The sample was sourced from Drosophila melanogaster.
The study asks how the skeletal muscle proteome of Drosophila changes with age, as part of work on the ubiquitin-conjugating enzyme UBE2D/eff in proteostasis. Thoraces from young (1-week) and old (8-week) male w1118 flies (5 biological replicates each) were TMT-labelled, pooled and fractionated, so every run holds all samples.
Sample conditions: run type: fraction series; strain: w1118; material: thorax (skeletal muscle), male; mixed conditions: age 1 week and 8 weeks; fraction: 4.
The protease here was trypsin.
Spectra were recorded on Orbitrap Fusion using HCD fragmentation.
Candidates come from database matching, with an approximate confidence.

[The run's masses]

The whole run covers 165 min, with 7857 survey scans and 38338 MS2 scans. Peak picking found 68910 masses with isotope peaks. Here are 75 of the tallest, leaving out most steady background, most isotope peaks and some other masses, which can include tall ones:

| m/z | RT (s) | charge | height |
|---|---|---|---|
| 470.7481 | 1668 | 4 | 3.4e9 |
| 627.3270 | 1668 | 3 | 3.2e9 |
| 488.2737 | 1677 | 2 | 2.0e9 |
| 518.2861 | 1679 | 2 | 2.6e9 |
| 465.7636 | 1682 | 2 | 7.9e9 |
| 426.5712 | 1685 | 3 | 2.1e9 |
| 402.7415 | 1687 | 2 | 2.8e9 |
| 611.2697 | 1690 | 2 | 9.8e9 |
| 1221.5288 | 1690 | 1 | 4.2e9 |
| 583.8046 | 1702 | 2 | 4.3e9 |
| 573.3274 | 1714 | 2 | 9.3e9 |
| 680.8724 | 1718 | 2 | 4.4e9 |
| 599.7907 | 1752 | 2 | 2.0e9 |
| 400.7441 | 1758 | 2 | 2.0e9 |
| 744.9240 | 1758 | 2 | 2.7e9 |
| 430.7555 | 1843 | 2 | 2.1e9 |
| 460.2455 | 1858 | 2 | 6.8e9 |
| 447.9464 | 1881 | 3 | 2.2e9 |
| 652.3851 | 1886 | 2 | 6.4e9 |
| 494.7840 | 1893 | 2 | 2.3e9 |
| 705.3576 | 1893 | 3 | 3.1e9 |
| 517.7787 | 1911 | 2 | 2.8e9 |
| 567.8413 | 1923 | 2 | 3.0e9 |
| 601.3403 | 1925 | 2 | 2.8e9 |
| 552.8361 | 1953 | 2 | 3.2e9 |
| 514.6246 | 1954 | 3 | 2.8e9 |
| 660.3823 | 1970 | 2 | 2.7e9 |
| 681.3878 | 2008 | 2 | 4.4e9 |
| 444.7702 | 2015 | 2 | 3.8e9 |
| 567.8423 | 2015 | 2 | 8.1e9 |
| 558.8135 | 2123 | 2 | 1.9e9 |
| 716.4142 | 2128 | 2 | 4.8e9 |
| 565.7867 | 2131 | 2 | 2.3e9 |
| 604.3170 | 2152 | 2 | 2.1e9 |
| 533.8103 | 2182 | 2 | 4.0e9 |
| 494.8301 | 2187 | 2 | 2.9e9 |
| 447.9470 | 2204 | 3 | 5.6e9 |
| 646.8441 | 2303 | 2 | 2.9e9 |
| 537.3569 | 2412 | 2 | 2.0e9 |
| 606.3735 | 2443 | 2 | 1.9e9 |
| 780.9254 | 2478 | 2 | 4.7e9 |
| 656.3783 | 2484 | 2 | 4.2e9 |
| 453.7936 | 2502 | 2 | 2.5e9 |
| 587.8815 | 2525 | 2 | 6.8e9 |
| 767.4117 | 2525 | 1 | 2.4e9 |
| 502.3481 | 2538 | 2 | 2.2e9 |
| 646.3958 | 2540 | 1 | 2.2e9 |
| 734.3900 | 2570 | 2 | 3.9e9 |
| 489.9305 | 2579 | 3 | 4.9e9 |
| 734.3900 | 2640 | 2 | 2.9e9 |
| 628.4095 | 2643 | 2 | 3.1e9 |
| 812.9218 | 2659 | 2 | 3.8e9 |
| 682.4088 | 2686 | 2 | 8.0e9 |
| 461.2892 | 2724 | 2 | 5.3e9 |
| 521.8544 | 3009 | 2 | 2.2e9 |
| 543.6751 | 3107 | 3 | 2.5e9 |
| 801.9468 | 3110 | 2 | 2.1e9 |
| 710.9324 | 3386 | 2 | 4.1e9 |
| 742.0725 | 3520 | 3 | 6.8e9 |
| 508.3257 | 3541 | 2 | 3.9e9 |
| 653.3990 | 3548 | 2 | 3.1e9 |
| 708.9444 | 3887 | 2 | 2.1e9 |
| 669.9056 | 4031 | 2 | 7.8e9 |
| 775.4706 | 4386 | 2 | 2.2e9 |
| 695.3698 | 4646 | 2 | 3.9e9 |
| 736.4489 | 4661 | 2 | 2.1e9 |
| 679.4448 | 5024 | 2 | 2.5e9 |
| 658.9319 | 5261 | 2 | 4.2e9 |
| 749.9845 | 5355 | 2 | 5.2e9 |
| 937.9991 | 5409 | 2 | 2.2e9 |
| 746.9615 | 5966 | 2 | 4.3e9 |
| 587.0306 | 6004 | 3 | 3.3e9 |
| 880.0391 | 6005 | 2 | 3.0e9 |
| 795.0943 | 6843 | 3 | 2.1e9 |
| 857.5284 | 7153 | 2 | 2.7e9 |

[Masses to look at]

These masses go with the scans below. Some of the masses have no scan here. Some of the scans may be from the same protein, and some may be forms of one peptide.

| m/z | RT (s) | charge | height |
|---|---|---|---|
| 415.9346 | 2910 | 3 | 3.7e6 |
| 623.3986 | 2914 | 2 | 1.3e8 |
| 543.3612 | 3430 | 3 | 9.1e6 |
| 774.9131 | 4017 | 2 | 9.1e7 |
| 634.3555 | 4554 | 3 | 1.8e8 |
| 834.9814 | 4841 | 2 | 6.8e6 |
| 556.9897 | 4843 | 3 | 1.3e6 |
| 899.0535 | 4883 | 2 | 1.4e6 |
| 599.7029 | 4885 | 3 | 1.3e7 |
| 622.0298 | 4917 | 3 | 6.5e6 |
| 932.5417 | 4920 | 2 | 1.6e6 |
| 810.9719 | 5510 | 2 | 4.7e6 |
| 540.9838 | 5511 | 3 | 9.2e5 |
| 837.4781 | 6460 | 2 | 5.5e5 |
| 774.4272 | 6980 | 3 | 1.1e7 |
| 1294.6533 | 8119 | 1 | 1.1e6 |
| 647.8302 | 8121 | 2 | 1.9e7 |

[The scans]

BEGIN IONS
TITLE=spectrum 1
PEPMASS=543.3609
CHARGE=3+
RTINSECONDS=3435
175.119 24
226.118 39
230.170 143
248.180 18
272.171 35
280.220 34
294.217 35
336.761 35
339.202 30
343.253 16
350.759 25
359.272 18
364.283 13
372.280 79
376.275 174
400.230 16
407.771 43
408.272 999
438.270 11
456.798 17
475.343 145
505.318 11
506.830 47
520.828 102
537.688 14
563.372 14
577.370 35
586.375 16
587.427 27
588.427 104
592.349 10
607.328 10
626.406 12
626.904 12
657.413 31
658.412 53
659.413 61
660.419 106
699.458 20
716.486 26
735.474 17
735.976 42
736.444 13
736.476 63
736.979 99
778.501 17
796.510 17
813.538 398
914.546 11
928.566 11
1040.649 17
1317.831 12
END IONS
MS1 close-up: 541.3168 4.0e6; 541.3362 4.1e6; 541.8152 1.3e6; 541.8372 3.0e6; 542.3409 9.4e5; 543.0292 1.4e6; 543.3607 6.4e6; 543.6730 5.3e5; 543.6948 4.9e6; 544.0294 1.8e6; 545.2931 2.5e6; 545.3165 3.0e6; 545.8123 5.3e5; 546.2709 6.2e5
Possible sequences:
1. (+229.16)-K(+229.16)LDPQIVK(+229.16) (confidence 99%)
Matched peaks: 226.118 PQ internal, 230.170 cleaved tag, 294.217 b1 2+, 339.202 PQI internal, 350.759 b2 2+, 376.275 y1, 408.272 b3 2+, 438.270 PQIV internal, 456.798 b4 2+, 475.343 y2, 520.828 b5 2+, 537.688 parent-NH3 3+, 577.370 b6 2+, 587.427 b1, 588.427 y3, 626.904 b7 2+, 699.458 y4-NH3, 716.486 y4, 796.510 y5-NH3, 813.538 y5, 928.566 y6, 1040.649 b5

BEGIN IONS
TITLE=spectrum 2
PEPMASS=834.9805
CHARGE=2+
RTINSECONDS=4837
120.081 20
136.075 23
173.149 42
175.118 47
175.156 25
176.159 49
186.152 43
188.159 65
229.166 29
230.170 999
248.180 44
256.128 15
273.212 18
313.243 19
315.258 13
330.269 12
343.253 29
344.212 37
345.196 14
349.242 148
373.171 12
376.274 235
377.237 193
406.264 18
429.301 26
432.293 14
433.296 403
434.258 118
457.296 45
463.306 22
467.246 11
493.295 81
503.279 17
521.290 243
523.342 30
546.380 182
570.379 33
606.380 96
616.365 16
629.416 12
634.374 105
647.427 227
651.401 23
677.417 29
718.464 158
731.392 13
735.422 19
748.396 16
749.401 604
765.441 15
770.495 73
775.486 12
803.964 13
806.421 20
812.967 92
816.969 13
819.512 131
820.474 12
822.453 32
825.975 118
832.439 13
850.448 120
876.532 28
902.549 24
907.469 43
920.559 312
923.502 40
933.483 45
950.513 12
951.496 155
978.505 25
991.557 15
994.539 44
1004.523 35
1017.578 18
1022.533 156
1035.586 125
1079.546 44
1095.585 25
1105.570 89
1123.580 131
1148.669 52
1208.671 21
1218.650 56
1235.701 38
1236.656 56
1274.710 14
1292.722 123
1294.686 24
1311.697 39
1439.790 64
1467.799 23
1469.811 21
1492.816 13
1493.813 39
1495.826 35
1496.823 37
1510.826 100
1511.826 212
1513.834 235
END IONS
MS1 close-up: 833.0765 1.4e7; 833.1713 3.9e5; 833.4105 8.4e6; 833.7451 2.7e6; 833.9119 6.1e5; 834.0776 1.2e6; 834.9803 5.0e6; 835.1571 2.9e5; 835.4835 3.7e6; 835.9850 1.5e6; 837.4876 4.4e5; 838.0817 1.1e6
Possible sequences:
1. (+229.16)-FGSLDTTATLGK(+229.16) (confidence 99%)
Matched peaks: 120.081 imm(F), 230.170 cleaved tag, 349.242 a1, 373.171 GSLD internal, 376.274 y1, 377.237 b1, 406.264 a2, 433.296 y2, 434.258 b2, 493.295 a3, 503.279 b3-H2O, 521.290 b3, 546.380 y3, 606.380 a4, 616.365 b4-H2O, 629.416 y4-H2O, 634.374 b4, 647.427 y4, 718.464 y5, 731.392 b5-H2O, 749.401 b5, 819.512 y6, 822.453 a6, 825.975 parent-H2O 2+, 832.439 b6-H2O, 850.448 b6, 902.549 y7-H2O, 920.559 y7, 923.502 a7, 933.483 b7-H2O, 951.496 b7, 994.539 a8, 1004.523 b8-H2O, 1017.578 y8-H2O, 1022.533 b8, 1035.586 y8, 1095.585 a9, 1105.570 b9-H2O, 1123.580 b9, 1148.669 y9, 1208.671 a10, 1218.650 b10-H2O, 1235.701 y10, 1236.656 b10, 1274.710 y11-H2O, 1292.722 y11

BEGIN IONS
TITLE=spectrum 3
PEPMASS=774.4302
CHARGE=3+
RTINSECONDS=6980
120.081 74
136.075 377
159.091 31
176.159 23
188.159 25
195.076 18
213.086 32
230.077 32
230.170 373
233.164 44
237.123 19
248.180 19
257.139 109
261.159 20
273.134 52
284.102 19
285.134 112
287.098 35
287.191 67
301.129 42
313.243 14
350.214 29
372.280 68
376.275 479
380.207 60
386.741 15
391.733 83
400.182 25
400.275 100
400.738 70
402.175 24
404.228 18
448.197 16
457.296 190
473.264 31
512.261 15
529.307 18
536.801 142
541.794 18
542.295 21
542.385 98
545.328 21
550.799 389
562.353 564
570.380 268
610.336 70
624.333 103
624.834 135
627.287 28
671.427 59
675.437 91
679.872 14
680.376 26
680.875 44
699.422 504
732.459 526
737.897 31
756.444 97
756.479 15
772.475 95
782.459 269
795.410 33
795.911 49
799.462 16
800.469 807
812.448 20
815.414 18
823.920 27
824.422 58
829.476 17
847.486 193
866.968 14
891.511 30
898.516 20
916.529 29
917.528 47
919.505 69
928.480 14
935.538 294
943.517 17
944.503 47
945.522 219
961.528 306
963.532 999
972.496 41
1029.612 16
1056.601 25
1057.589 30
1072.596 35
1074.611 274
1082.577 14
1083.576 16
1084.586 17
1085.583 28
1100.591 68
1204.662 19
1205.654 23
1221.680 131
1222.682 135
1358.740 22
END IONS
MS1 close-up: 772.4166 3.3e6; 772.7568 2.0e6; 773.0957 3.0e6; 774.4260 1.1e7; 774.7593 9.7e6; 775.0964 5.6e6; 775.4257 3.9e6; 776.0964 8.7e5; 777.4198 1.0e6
Possible sequences:
1. (+229.16)-GIGIETYHFLNDGLWK(+229.16) (confidence 99%)
Matched peaks: 120.081 imm(F), 136.075 imm(Y), 159.091 imm(W), 230.077 ND internal, 230.170 cleaved tag, 233.164 FL-CO internal, 257.139 HF-CO internal, 261.159 FL internal, 273.134 YH-CO internal, 285.134 HF internal, 287.098 NDG internal, 287.191 b1, 301.129 YH internal, 372.280 a2, 376.275 y1, 400.182 LNDG internal, 400.275 b2, 402.175 TYH internal, 448.197 YHF internal, 457.296 b3, 512.261 HFLN internal, 541.794 b8-H2O 2+, 542.295 b8-H2O 2+ M+1, 542.385 a4, 545.328 y2-NH3, 550.799 b8 2+, 562.353 y2, 570.380 b4, 624.333 b9 2+, 624.834 b9 2+ M+1, 671.427 a5, 675.437 y3, 679.872 y9 2+, 680.875 b10 2+, 699.422 b5, 732.459 y4, 737.897 b11 2+, 772.475 a6, 782.459 b6-H2O, 795.410 b12 2+, 795.911 b12 2+ M+1, 800.469 b6, 815.414 b13-NH3 2+, 823.920 b13 2+, 829.476 y5-H2O, 847.486 y5, 935.538 a7, 943.517 y6-H2O, 944.503 y6-NH3, 945.522 b7-H2O, 961.528 y6, 963.532 b7, 1056.601 y7-H2O, 1057.589 y7-NH3, 1072.596 a8, 1074.611 y7, 1082.577 b8-H2O, 1083.576 b8-H2O M+1, 1084.586 b8-H2O M+2, 1100.591 b8, 1204.662 y8-NH3, 1221.680 y8, 1222.682 y8 M+1, 1358.740 y9

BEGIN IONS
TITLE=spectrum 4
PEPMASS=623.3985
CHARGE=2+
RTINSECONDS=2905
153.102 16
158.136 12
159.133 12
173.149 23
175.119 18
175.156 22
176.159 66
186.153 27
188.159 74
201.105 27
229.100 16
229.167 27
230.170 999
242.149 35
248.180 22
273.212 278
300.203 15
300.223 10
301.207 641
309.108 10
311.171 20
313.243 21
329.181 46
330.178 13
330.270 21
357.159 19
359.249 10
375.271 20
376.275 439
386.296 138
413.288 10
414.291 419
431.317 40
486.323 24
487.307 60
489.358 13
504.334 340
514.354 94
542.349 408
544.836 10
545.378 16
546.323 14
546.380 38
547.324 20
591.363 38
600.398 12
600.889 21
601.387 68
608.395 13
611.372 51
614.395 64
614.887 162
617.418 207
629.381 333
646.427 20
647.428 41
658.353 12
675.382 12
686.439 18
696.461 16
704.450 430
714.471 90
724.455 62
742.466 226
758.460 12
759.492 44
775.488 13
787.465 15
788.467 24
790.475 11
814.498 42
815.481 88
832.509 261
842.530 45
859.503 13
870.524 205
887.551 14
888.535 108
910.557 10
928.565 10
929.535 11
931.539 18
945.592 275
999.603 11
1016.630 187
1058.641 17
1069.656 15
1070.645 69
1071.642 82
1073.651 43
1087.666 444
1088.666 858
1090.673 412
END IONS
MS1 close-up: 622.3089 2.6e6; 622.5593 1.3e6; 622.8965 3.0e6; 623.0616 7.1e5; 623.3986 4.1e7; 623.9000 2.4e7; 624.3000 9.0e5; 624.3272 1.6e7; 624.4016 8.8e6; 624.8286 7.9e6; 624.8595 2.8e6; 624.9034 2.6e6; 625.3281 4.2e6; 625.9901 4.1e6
Possible sequences:
1. (+229.16)-ALQSLQK(+229.16) (confidence 99%)
Matched peaks: 230.170 cleaved tag, 242.149 LQ internal, 273.212 a1, 301.207 b1, 311.171 LQS-H2O internal, 329.181 LQS internal, 359.249 y1-NH3, 376.275 y1, 386.296 a2, 414.291 b2, 486.323 y2-H2O, 487.307 y2-NH3, 504.334 y2, 514.354 a3, 542.349 b3, 600.398 y3-NH3, 601.387 a4, 611.372 b4-H2O, 614.395 parent-H2O 2+, 614.887 parent-NH3 2+, 617.418 y3, 629.381 b4, 686.439 y4-H2O, 704.450 y4, 714.471 a5, 724.455 b5-H2O, 742.466 b5, 814.498 y5-H2O, 815.481 y5-NH3, 832.509 y5, 842.530 a6, 870.524 b6, 928.565 y6-NH3, 945.592 y6

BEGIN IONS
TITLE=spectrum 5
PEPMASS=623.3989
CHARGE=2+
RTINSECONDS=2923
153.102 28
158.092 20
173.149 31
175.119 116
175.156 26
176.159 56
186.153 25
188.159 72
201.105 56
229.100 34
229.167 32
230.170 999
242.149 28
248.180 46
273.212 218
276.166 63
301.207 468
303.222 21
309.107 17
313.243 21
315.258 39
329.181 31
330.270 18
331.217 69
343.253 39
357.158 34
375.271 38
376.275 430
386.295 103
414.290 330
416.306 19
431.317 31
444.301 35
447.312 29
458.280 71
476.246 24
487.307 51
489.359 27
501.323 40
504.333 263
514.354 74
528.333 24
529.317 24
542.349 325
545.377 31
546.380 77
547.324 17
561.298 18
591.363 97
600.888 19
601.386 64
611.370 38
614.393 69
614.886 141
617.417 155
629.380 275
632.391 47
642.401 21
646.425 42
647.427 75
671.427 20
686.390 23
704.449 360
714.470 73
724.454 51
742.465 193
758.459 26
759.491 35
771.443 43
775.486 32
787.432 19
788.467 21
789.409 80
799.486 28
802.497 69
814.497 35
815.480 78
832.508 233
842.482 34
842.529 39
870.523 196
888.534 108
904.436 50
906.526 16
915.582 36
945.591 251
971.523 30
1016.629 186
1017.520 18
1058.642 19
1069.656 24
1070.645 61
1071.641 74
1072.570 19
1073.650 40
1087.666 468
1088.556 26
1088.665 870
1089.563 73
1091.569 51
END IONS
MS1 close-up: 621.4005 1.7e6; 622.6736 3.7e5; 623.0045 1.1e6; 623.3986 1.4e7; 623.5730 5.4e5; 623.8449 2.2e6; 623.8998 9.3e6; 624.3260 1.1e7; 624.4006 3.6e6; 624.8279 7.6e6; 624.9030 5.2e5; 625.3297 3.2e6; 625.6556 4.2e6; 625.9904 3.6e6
Same precursor as scan 4 and at about the same time. The peaks in common include scan 4's b5, b6, y1, y2, y3, y4, y5 and y6.
Possible sequences:
1. (+229.16)-ALQSLQK(+229.16) (confidence 99%)
Matched peaks: 230.170 cleaved tag, 242.149 LQ internal, 273.212 a1, 301.207 b1, 329.181 LQS internal, 376.275 y1, 386.295 a2, 414.290 b2, 487.307 y2-NH3, 504.333 y2, 514.354 a3, 542.349 b3, 601.386 a4, 611.370 b4-H2O, 614.393 parent-H2O 2+, 614.886 parent-NH3 2+, 617.417 y3, 629.380 b4, 704.449 y4, 714.470 a5, 724.454 b5-H2O, 742.465 b5, 814.497 y5-H2O, 815.480 y5-NH3, 832.508 y5, 842.529 a6, 870.523 b6, 945.591 y6

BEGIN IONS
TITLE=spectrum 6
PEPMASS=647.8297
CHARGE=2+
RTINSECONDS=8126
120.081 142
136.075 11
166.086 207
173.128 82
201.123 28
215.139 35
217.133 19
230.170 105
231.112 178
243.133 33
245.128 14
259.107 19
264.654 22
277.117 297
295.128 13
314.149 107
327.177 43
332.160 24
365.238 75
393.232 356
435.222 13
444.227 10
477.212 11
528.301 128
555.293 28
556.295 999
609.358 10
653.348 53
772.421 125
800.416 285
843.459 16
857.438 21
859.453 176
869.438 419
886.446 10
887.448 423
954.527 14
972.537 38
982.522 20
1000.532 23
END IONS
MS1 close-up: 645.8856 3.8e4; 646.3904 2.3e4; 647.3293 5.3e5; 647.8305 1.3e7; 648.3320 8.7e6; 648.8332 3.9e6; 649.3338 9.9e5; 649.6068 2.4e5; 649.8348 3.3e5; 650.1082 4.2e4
Possible sequences:
1. (+229.16)-YYPFSIEF (confidence 99%)
Matched peaks: 120.081 imm(F), 136.075 imm(Y), 166.086 y1, 173.128 SI-CO internal, 201.123 SI internal, 215.139 IE-CO internal, 217.133 PF-CO internal, 230.170 cleaved tag, 243.133 IE internal, 245.128 PF internal, 277.117 y2-H2O, 295.128 y2, 314.149 PFS-H2O internal, 332.160 PFS internal, 365.238 a1, 393.232 b1, 528.301 a2, 556.295 b2, 653.348 b3, 772.421 a4, 800.416 b4, 859.453 a5, 869.438 b5-H2O, 887.448 b5, 972.537 a6, 982.522 b6-H2O, 1000.532 b6

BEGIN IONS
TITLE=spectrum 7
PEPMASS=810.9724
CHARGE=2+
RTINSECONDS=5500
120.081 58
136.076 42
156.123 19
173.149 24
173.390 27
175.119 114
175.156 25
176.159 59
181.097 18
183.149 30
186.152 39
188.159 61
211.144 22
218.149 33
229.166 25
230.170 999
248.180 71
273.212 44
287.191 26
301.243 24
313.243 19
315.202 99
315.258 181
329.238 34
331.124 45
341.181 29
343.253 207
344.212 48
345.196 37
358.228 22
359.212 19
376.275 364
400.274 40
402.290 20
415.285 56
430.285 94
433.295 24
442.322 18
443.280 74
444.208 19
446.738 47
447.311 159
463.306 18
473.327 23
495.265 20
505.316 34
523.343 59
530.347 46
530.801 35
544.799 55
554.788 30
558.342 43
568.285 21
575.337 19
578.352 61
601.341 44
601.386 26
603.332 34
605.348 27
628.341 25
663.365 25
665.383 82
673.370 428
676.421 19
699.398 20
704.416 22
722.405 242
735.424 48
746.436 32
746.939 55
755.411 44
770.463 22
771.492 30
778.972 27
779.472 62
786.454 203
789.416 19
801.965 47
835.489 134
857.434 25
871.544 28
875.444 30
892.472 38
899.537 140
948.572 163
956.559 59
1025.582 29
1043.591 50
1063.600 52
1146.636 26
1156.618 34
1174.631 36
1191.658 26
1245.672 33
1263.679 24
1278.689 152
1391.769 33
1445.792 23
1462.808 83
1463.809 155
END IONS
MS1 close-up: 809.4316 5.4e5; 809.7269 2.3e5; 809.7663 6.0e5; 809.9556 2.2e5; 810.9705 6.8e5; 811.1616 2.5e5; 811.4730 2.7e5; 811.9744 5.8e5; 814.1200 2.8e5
Possible sequences:
1. (+229.16)-ISQDLLGSMAK(+229.16) (confidence 99%)
Matched peaks: 230.170 cleaved tag, 315.258 a1, 331.124 SQD internal, 343.253 b1, 376.275 y1, 402.290 a2, 430.285 b2, 444.208 SQDL internal, 447.311 y2, 530.347 a3, 558.342 b3, 578.352 y3, 665.383 y4, 673.370 b4, 722.405 y5, 786.454 b5, 801.965 parent-H2O 2+, 835.489 y6, 871.544 a6, 899.537 b6, 948.572 y7, 956.559 b7, 1025.582 b8-H2O, 1043.591 b8, 1063.600 y8, 1146.636 a9, 1156.618 b9-H2O, 1174.631 b9, 1191.658 y9, 1245.672 b10, 1278.689 y10

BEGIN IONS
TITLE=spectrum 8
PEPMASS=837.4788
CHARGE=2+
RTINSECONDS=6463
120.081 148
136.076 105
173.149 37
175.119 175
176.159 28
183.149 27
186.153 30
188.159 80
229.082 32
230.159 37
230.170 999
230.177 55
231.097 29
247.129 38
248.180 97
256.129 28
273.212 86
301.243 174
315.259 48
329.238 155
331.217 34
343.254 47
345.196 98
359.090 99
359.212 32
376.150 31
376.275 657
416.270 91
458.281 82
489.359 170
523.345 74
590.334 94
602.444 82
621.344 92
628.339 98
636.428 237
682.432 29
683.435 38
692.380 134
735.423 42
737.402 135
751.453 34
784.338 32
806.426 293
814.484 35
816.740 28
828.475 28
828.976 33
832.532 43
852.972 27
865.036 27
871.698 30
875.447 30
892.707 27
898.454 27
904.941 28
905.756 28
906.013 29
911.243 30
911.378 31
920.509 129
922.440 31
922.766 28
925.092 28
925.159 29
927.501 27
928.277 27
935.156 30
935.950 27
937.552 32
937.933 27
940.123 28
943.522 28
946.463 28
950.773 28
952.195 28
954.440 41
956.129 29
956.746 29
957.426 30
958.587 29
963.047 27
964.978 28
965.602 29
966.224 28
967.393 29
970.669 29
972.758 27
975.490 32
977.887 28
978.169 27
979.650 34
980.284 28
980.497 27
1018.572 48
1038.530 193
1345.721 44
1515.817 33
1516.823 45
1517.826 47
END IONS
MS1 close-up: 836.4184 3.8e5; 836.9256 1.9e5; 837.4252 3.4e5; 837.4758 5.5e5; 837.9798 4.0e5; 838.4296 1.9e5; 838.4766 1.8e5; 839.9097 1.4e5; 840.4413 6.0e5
Possible sequences:
1. (+229.16)-VSSSFVSDFIK(+229.16) (confidence 95%)
Matched peaks: 120.081 imm(F), 230.170 cleaved tag, 301.243 a1, 329.238 b1, 376.275 y1, 416.270 b2, 489.359 y2, 590.334 b4, 636.428 y3, 737.402 b5, 751.453 y4, 828.475 parent-H2O 2+, 828.976 parent-H2O 2+ M+1, 937.552 y6, 1038.530 b8, 1345.721 y10

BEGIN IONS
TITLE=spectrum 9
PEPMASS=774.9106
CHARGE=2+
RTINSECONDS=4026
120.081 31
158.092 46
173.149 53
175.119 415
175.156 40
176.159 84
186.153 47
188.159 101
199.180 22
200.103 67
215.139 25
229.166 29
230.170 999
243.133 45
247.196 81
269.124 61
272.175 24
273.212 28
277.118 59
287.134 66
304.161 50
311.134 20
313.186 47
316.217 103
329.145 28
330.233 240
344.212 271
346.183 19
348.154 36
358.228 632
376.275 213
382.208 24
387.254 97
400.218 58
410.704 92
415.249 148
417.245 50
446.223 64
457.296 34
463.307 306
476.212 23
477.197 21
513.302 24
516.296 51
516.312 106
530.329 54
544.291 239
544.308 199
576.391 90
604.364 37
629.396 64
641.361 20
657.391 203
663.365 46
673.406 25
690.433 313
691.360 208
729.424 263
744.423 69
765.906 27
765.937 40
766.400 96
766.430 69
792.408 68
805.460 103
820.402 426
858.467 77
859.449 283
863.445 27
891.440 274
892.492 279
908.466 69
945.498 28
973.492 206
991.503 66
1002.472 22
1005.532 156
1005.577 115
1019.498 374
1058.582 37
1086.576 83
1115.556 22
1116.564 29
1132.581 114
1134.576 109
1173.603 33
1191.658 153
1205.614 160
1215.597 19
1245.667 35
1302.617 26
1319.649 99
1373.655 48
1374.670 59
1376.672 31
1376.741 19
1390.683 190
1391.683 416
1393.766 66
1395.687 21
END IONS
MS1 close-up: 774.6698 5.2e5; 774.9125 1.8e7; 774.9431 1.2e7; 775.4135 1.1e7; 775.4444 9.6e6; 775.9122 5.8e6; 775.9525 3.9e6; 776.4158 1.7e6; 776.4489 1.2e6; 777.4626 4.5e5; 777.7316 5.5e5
Possible sequences:
1. (+229.16)-NAEFEAQLLER (confidence 99%)
Matched peaks: 120.081 imm(F), 158.092 y1-NH3, 175.119 y1, 230.170 cleaved tag, 287.134 y2-NH3, 304.161 y2, 311.134 EAQ-H2O internal, 313.186 AQL internal, 316.217 a1, 329.145 EAQ internal, 344.212 b1, 348.154 AEF internal, 387.254 a2, 400.218 y3-NH3, 415.249 b2, 417.245 y3, 476.212 FEAQ internal, 477.197 AEFE internal, 513.302 y4-NH3, 516.296 a3, 530.329 y4, 544.291 b3, 641.361 y5-NH3, 663.365 a4, 691.360 b4, 729.424 y6, 765.906 parent-H2O 2+, 766.400 parent-NH3 2+, 792.408 a5, 820.402 b5, 858.467 y7, 863.445 a6, 891.440 b6, 991.503 a7, 1002.472 b7-NH3, 1005.532 y8, 1019.498 b7, 1115.556 b8-NH3, 1116.564 y9-H2O, 1132.581 b8, 1134.576 y9, 1205.614 y10, 1245.667 b9
Likely co-fragmented peptide: (+229.16)-QWLSDNISK(+229.16), charge 2, m/z 774.95; its peaks: 376.275 y1, 463.307 y2, 544.308 b2, 576.391 y3, 657.391 b3, 690.433 y4, 744.423 b4, 805.460 y5, 859.449 b5, 892.492 y6, 973.492 b6, 1005.577 y7, 1086.576 b7, 1173.603 b8, 1191.658 y8

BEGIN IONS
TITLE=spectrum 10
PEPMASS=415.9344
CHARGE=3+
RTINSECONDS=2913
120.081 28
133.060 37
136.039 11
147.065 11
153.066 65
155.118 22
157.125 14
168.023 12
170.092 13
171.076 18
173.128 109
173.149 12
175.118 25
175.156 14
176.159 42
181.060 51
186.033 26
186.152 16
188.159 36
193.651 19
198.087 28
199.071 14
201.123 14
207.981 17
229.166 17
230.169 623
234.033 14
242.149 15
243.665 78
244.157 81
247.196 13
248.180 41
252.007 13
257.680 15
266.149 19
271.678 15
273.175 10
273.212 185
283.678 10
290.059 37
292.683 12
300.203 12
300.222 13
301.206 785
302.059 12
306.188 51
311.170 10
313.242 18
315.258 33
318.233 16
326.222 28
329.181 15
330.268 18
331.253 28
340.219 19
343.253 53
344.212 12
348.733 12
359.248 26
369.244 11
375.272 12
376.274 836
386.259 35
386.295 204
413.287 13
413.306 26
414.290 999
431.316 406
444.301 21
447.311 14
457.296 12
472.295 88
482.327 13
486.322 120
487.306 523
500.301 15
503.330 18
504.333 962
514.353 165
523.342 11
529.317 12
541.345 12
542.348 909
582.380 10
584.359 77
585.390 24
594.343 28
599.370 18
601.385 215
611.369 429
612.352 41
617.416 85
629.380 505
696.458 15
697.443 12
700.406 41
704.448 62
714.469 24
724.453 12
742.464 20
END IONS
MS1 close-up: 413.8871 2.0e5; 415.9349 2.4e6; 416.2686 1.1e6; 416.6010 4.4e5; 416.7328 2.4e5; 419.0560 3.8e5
The same neutral mass as scan 4, at another charge and at about the same time. Recurring here: that scan's b2, b3, b4, b5, y1, y2, y3 and y4.
Possible sequences:
1. (+229.16)-ALQSLQK(+229.16) (confidence 99%)
Matched peaks: 173.128 SL-CO internal, 201.123 SL internal, 230.169 cleaved tag, 242.149 LQ internal, 244.157 y2-NH3 2+, 273.212 a1, 301.206 b1, 311.170 LQS-H2O internal, 329.181 LQS internal, 344.212 y4-NH3 2+, 359.248 y1-NH3, 376.274 y1, 386.295 a2, 414.290 b2, 486.322 y2-H2O, 487.306 y2-NH3, 504.333 y2, 514.353 a3, 542.348 b3, 601.385 a4, 611.369 b4-H2O, 612.352 b4-NH3, 617.416 y3, 629.380 b4, 704.448 y4, 714.469 a5, 724.453 b5-H2O, 742.464 b5

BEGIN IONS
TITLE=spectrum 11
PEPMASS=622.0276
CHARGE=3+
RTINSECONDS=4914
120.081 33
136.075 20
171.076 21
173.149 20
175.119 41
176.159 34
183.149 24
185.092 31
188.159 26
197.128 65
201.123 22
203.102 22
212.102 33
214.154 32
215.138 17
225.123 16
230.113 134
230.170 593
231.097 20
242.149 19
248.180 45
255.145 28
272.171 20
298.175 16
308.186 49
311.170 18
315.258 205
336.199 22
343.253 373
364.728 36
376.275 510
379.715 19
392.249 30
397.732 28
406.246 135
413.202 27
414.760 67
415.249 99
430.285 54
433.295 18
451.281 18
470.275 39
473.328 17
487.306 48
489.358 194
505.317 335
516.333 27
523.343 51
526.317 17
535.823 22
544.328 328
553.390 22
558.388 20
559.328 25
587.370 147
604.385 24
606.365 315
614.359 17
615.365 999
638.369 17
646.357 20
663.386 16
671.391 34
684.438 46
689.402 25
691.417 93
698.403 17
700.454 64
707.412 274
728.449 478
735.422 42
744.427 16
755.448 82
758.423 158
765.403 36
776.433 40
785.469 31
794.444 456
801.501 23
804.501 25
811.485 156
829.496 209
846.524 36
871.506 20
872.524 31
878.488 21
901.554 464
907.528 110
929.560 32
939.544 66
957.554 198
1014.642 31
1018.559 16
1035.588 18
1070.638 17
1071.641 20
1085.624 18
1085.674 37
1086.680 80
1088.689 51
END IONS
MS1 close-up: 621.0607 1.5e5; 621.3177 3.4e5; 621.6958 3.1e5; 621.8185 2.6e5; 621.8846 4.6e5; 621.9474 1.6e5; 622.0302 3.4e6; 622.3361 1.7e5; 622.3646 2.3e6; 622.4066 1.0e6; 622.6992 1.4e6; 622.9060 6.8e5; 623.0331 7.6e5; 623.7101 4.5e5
Possible sequences:
1. (+229.16)-ISNALTQLSTTEK(+229.16) (confidence 99%)
Matched peaks: 185.092 TT-H2O internal, 197.128 LT-H2O internal, 201.123 LS internal, 203.102 TT internal, 212.102 TQ-H2O internal, 214.154 QL-CO internal, 215.138 LT internal, 230.113 TQ internal, 230.170 cleaved tag, 231.097 TE internal, 242.149 QL internal, 315.258 a1, 343.253 b1, 376.275 y1, 430.285 b2, 487.306 y2-H2O, 505.317 y2, 516.333 a3, 526.317 b3-H2O, 544.328 b3, 587.370 a4, 606.365 y3, 615.365 b4, 689.402 y4-H2O, 700.454 a5, 707.412 y4, 728.449 b5, 776.433 y5-H2O, 794.444 y5, 801.501 a6, 811.485 b6-H2O, 829.496 b6, 907.528 y6, 929.560 a7, 939.544 b7-H2O, 957.554 b7, 1018.559 y7-NH3, 1035.588 y7, 1070.638 b8, 1071.641 b8 M+1

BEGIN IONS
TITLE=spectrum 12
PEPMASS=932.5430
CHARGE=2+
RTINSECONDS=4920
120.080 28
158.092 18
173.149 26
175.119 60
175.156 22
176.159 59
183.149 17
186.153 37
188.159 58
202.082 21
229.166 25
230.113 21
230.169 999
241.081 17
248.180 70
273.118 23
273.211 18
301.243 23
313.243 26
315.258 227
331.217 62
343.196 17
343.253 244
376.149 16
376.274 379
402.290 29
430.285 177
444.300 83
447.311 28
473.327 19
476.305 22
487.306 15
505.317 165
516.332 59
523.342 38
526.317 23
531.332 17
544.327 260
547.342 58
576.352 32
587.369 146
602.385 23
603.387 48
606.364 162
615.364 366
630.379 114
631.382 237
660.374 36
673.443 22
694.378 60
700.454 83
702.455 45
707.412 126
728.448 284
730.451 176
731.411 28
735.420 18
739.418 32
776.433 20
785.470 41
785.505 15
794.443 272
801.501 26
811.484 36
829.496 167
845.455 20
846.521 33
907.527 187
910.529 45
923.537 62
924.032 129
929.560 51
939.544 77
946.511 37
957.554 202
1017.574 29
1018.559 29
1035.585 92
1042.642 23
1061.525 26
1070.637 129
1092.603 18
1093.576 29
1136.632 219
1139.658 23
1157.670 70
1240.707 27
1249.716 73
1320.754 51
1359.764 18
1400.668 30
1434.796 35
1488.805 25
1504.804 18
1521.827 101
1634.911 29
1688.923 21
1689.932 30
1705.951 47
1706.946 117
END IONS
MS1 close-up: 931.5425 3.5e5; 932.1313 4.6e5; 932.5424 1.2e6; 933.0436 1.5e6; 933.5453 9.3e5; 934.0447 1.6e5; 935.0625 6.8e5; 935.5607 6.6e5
The same neutral mass as scan 11, in a different charge state and at about the same time. Recurring here: that scan's b8, y1, y2, y3, y4, y5, y6 and y7.
Possible sequences:
1. (+229.16)-ISNALTQLSTTEK(+229.16) (confidence 99%)
Matched peaks: 202.082 SN internal, 230.113 TQ internal, 230.169 cleaved tag, 273.118 SNA internal, 315.258 a1, 343.196 LTQ internal, 343.253 b1, 376.274 y1, 402.290 a2, 430.285 b2, 487.306 y2-H2O, 505.317 y2, 516.332 a3, 526.317 b3-H2O, 544.327 b3, 587.369 a4, 606.364 y3, 615.364 b4, 700.454 a5, 707.412 y4, 728.448 b5, 776.433 y5-H2O, 794.443 y5, 801.501 a6, 811.484 b6-H2O, 829.496 b6, 907.527 y6, 923.537 parent-H2O 2+, 924.032 parent-NH3 2+, 929.560 a7, 939.544 b7-H2O, 957.554 b7, 1017.574 y7-H2O, 1018.559 y7-NH3, 1035.585 y7, 1042.642 a8, 1070.637 b8, 1136.632 y8, 1139.658 b9-H2O, 1157.670 b9, 1240.707 b10-H2O, 1249.716 y9, 1320.754 y10, 1359.764 b11, 1434.796 y11, 1488.805 b12, 1504.804 y12-NH3, 1521.827 y12

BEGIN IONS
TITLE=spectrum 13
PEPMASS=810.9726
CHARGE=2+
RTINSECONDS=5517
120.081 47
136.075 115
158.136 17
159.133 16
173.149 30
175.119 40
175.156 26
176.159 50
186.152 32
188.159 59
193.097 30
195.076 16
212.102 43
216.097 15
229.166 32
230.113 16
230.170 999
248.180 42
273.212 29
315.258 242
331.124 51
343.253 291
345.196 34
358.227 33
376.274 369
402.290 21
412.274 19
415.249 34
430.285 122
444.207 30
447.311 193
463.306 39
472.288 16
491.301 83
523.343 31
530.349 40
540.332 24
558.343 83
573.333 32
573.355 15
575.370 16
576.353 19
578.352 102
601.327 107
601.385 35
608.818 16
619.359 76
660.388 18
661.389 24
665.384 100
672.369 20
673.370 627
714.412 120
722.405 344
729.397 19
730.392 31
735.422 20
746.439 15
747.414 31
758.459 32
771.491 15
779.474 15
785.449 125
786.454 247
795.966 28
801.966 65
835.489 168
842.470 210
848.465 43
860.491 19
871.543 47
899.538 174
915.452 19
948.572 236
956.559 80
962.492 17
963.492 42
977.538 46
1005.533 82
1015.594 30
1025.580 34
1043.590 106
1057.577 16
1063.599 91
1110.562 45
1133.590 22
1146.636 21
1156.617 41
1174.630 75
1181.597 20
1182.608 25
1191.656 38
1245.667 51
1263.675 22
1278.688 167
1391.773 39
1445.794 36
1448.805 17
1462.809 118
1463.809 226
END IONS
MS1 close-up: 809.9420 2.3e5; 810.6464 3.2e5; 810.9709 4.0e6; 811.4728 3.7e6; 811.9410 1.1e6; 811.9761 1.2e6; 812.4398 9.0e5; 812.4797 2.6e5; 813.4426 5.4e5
Same precursor as scan 7 and at about the same time. The peaks in common include that scan's y3, y4, y5, y6, y7, y8, y9 and y10.
Possible sequences:
1. (+229.16)-ISQDLLGSMAK(+229.16) (confidence 99%)
Matched peaks: 216.097 SQ internal, 230.170 cleaved tag, 315.258 a1, 331.124 SQD internal, 343.253 b1, 376.274 y1, 402.290 a2, 412.274 b2-H2O, 430.285 b2, 444.207 SQDL internal, 447.311 y2, 530.349 a3, 540.332 b3-H2O, 558.343 b3, 578.352 y3, 665.384 y4, 673.370 b4, 722.405 y5, 758.459 a5, 786.454 b5, 801.966 parent-H2O 2+, 835.489 y6, 871.543 a6, 899.538 b6, 948.572 y7, 956.559 b7, 1015.594 a8, 1025.580 b8-H2O, 1043.590 b8, 1063.599 y8, 1146.636 a9, 1156.617 b9-H2O, 1174.630 b9, 1191.656 y9, 1245.667 b10, 1278.688 y10

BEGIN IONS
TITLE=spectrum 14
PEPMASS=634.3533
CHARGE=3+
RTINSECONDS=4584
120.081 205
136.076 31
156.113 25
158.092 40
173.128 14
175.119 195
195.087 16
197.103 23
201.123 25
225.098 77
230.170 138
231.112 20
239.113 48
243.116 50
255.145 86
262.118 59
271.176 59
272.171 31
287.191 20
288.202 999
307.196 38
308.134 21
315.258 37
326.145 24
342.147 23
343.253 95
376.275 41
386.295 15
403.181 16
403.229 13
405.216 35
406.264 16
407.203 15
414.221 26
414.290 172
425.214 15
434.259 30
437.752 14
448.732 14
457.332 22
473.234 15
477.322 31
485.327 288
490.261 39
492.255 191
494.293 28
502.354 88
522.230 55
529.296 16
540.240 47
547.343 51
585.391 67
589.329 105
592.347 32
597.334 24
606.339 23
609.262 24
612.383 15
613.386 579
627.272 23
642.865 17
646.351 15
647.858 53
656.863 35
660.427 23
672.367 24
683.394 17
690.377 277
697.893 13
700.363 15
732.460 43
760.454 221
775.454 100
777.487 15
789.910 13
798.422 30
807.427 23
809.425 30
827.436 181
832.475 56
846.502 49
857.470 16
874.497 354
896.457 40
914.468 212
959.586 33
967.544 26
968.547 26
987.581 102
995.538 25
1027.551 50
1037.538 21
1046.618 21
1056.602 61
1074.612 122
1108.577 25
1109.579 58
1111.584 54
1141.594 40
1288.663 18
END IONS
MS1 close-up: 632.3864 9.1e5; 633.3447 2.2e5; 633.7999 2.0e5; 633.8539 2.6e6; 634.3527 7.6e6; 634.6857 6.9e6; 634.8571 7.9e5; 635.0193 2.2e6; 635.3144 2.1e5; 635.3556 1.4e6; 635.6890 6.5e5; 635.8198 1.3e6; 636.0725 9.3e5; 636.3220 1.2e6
Possible sequences:
1. (+229.16)-LAAQFNLSHTVSDIR (confidence 99%)
Matched peaks: 120.081 imm(F), 158.092 y1-NH3, 173.128 LS-CO internal, 175.119 y1, 197.103 SH-CO internal, 201.123 LS internal, 225.098 SH internal, 230.170 cleaved tag, 239.113 HT internal, 262.118 FN internal, 271.176 y2-NH3, 288.202 y2, 308.134 SHT-H2O internal, 315.258 a1, 326.145 SHT internal, 343.253 b1, 386.295 a2, 403.181 TVSD internal, 403.229 y3, 405.216 y7-H2O 2+, 414.221 y7 2+, 414.290 b2, 425.214 SHTV internal, 448.732 y8-H2O 2+, 457.332 a3, 473.234 y4-NH3, 485.327 b3, 490.261 y4, 585.391 a4, 589.329 y5, 597.334 b9-H2O 2+, 606.339 b9 2+, 613.386 b4, 647.858 b10-H2O 2+, 656.863 b10 2+, 672.367 y6-H2O, 690.377 y6, 732.460 a5, 760.454 b5, 798.422 b13-H2O 2+, 807.427 b13 2+, 809.425 y7-H2O, 827.436 y7, 846.502 a6, 857.470 b6-NH3, 874.497 b6, 896.457 y8-H2O, 914.468 y8, 959.586 a7, 987.581 b7, 1027.551 y9, 1046.618 a8, 1056.602 b8-H2O, 1074.612 b8, 1141.594 y10, 1288.663 y11
Likely co-fragmented peptide: (+229.16)-GFLIDGYPR, charge 2, m/z 633.85; its peaks: 272.171 y2, 434.259 b2, 492.255 y4, 547.343 b3, 660.427 b4, 775.454 b5, 832.475 b6, 995.538 b7

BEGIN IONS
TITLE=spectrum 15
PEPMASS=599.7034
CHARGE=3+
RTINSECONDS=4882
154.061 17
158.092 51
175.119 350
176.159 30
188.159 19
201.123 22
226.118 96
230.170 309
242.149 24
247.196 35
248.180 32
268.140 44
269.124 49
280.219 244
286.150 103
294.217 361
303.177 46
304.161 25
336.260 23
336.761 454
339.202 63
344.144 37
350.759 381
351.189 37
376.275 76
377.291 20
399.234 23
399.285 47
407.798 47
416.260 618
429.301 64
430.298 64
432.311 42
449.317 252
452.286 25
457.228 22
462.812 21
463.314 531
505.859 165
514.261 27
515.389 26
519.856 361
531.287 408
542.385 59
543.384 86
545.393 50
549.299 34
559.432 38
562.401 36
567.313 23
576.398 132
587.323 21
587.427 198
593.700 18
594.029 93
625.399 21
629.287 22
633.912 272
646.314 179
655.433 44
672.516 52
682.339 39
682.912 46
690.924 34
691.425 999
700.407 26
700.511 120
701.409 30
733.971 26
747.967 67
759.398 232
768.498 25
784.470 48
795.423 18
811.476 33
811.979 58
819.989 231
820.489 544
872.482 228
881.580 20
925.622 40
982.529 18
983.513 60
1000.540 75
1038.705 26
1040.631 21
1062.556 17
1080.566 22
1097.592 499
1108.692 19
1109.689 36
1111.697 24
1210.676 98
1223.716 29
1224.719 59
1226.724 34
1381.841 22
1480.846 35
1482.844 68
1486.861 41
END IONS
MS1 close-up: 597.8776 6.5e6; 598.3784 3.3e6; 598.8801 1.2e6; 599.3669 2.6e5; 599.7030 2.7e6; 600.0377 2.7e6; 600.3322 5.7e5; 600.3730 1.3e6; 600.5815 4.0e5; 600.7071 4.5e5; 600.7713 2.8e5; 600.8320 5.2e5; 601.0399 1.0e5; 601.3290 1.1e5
Possible sequences:
1. (+229.16)-K(+229.16)LPQLIDDIQR (confidence 99%)
Matched peaks: 158.092 y1-NH3, 175.119 y1, 226.118 PQ internal, 230.170 cleaved tag, 242.149 QL internal, 286.150 y2-NH3, 294.217 b1 2+, 303.177 y2, 339.202 LPQ internal, 344.144 IDD internal, 350.759 b2 2+, 399.234 y3-NH3, 399.285 b3 2+, 416.260 y3, 452.286 LPQL internal, 457.228 LIDD internal, 463.314 b4 2+, 514.261 y4-NH3, 519.856 b5 2+, 531.287 y4, 549.299 y9 2+, 559.432 a1, 567.313 PQLID internal, 576.398 b6 2+, 587.427 b1, 593.700 parent-H2O 3+, 594.029 parent-NH3 3+, 625.399 b7-NH3 2+, 629.287 y5-NH3, 633.912 b7 2+, 646.314 y5, 672.516 a2, 682.339 PQLIDD internal, 682.912 b8-NH3 2+, 691.425 b8 2+, 700.511 b2, 747.967 b9 2+, 759.398 y6, 872.482 y7, 925.622 b4, 982.529 y8-H2O, 983.513 y8-NH3, 1000.540 y8, 1038.705 b5, 1080.566 y9-NH3, 1097.592 y9, 1210.676 y10, 1381.841 b8

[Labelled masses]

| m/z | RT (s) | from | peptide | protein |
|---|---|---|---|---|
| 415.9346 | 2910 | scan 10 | (+229.16)-ALQSLQK(+229.16) | LD34147p (Q7K3E2) |
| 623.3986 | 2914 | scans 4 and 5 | (+229.16)-ALQSLQK(+229.16) | LD34147p (Q7K3E2) |
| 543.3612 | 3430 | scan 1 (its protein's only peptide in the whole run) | (+229.16)-K(+229.16)LDPQIVK(+229.16) | mRpL40 (rests on one peptide) |
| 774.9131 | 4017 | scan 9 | (+229.16)-NAEFEAQLLER | LD34147p (Q7K3E2) |
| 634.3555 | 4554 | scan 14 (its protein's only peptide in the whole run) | (+229.16)-LAAQFNLSHTVSDIR | p47 (rests on one peptide) |
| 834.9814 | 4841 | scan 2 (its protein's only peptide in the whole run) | (+229.16)-FGSLDTTATLGK(+229.16) | Trmt6 (rests on one peptide) |
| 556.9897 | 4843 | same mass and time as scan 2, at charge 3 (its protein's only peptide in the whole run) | (+229.16)-FGSLDTTATLGK(+229.16) | Trmt6 (rests on one peptide) |
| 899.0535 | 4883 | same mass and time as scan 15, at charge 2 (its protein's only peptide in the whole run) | (+229.16)-K(+229.16)LPQLIDDIQR | CG9286 (rests on one peptide) |
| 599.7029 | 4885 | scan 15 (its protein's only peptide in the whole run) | (+229.16)-K(+229.16)LPQLIDDIQR | CG9286 (rests on one peptide) |
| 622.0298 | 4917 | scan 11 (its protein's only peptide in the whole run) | (+229.16)-ISNALTQLSTTEK(+229.16) | Snx6 (rests on one peptide) |
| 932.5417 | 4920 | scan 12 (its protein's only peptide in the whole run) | (+229.16)-ISNALTQLSTTEK(+229.16) | Snx6 (rests on one peptide) |
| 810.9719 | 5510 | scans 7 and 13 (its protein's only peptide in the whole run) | (+229.16)-ISQDLLGSMAK(+229.16) | Gprk1 (rests on one peptide) |
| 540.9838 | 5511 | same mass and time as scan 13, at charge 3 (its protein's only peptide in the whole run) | (+229.16)-ISQDLLGSMAK(+229.16) | Gprk1 (rests on one peptide) |
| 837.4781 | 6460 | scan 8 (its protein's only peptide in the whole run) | (+229.16)-VSSSFVSDFIK(+229.16) | GM10157p (Q6NL43) (rests on one peptide) |
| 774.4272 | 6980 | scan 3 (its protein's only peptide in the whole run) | (+229.16)-GIGIETYHFLNDGLWK(+229.16) | MCTS1 (rests on one peptide) |
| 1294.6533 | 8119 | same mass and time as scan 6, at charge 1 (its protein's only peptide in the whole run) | (+229.16)-YYPFSIEF | Ar2 (rests on one peptide) |
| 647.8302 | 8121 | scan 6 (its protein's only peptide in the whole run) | (+229.16)-YYPFSIEF | Ar2 (rests on one peptide) |

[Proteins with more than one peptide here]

- Scans 4, 5, 9 and 10: 2 peptides of LD34147p (Dmel\CG5080, Q7K3E2). These scans cover residues 69-75 and 230-240 of its 554 residues.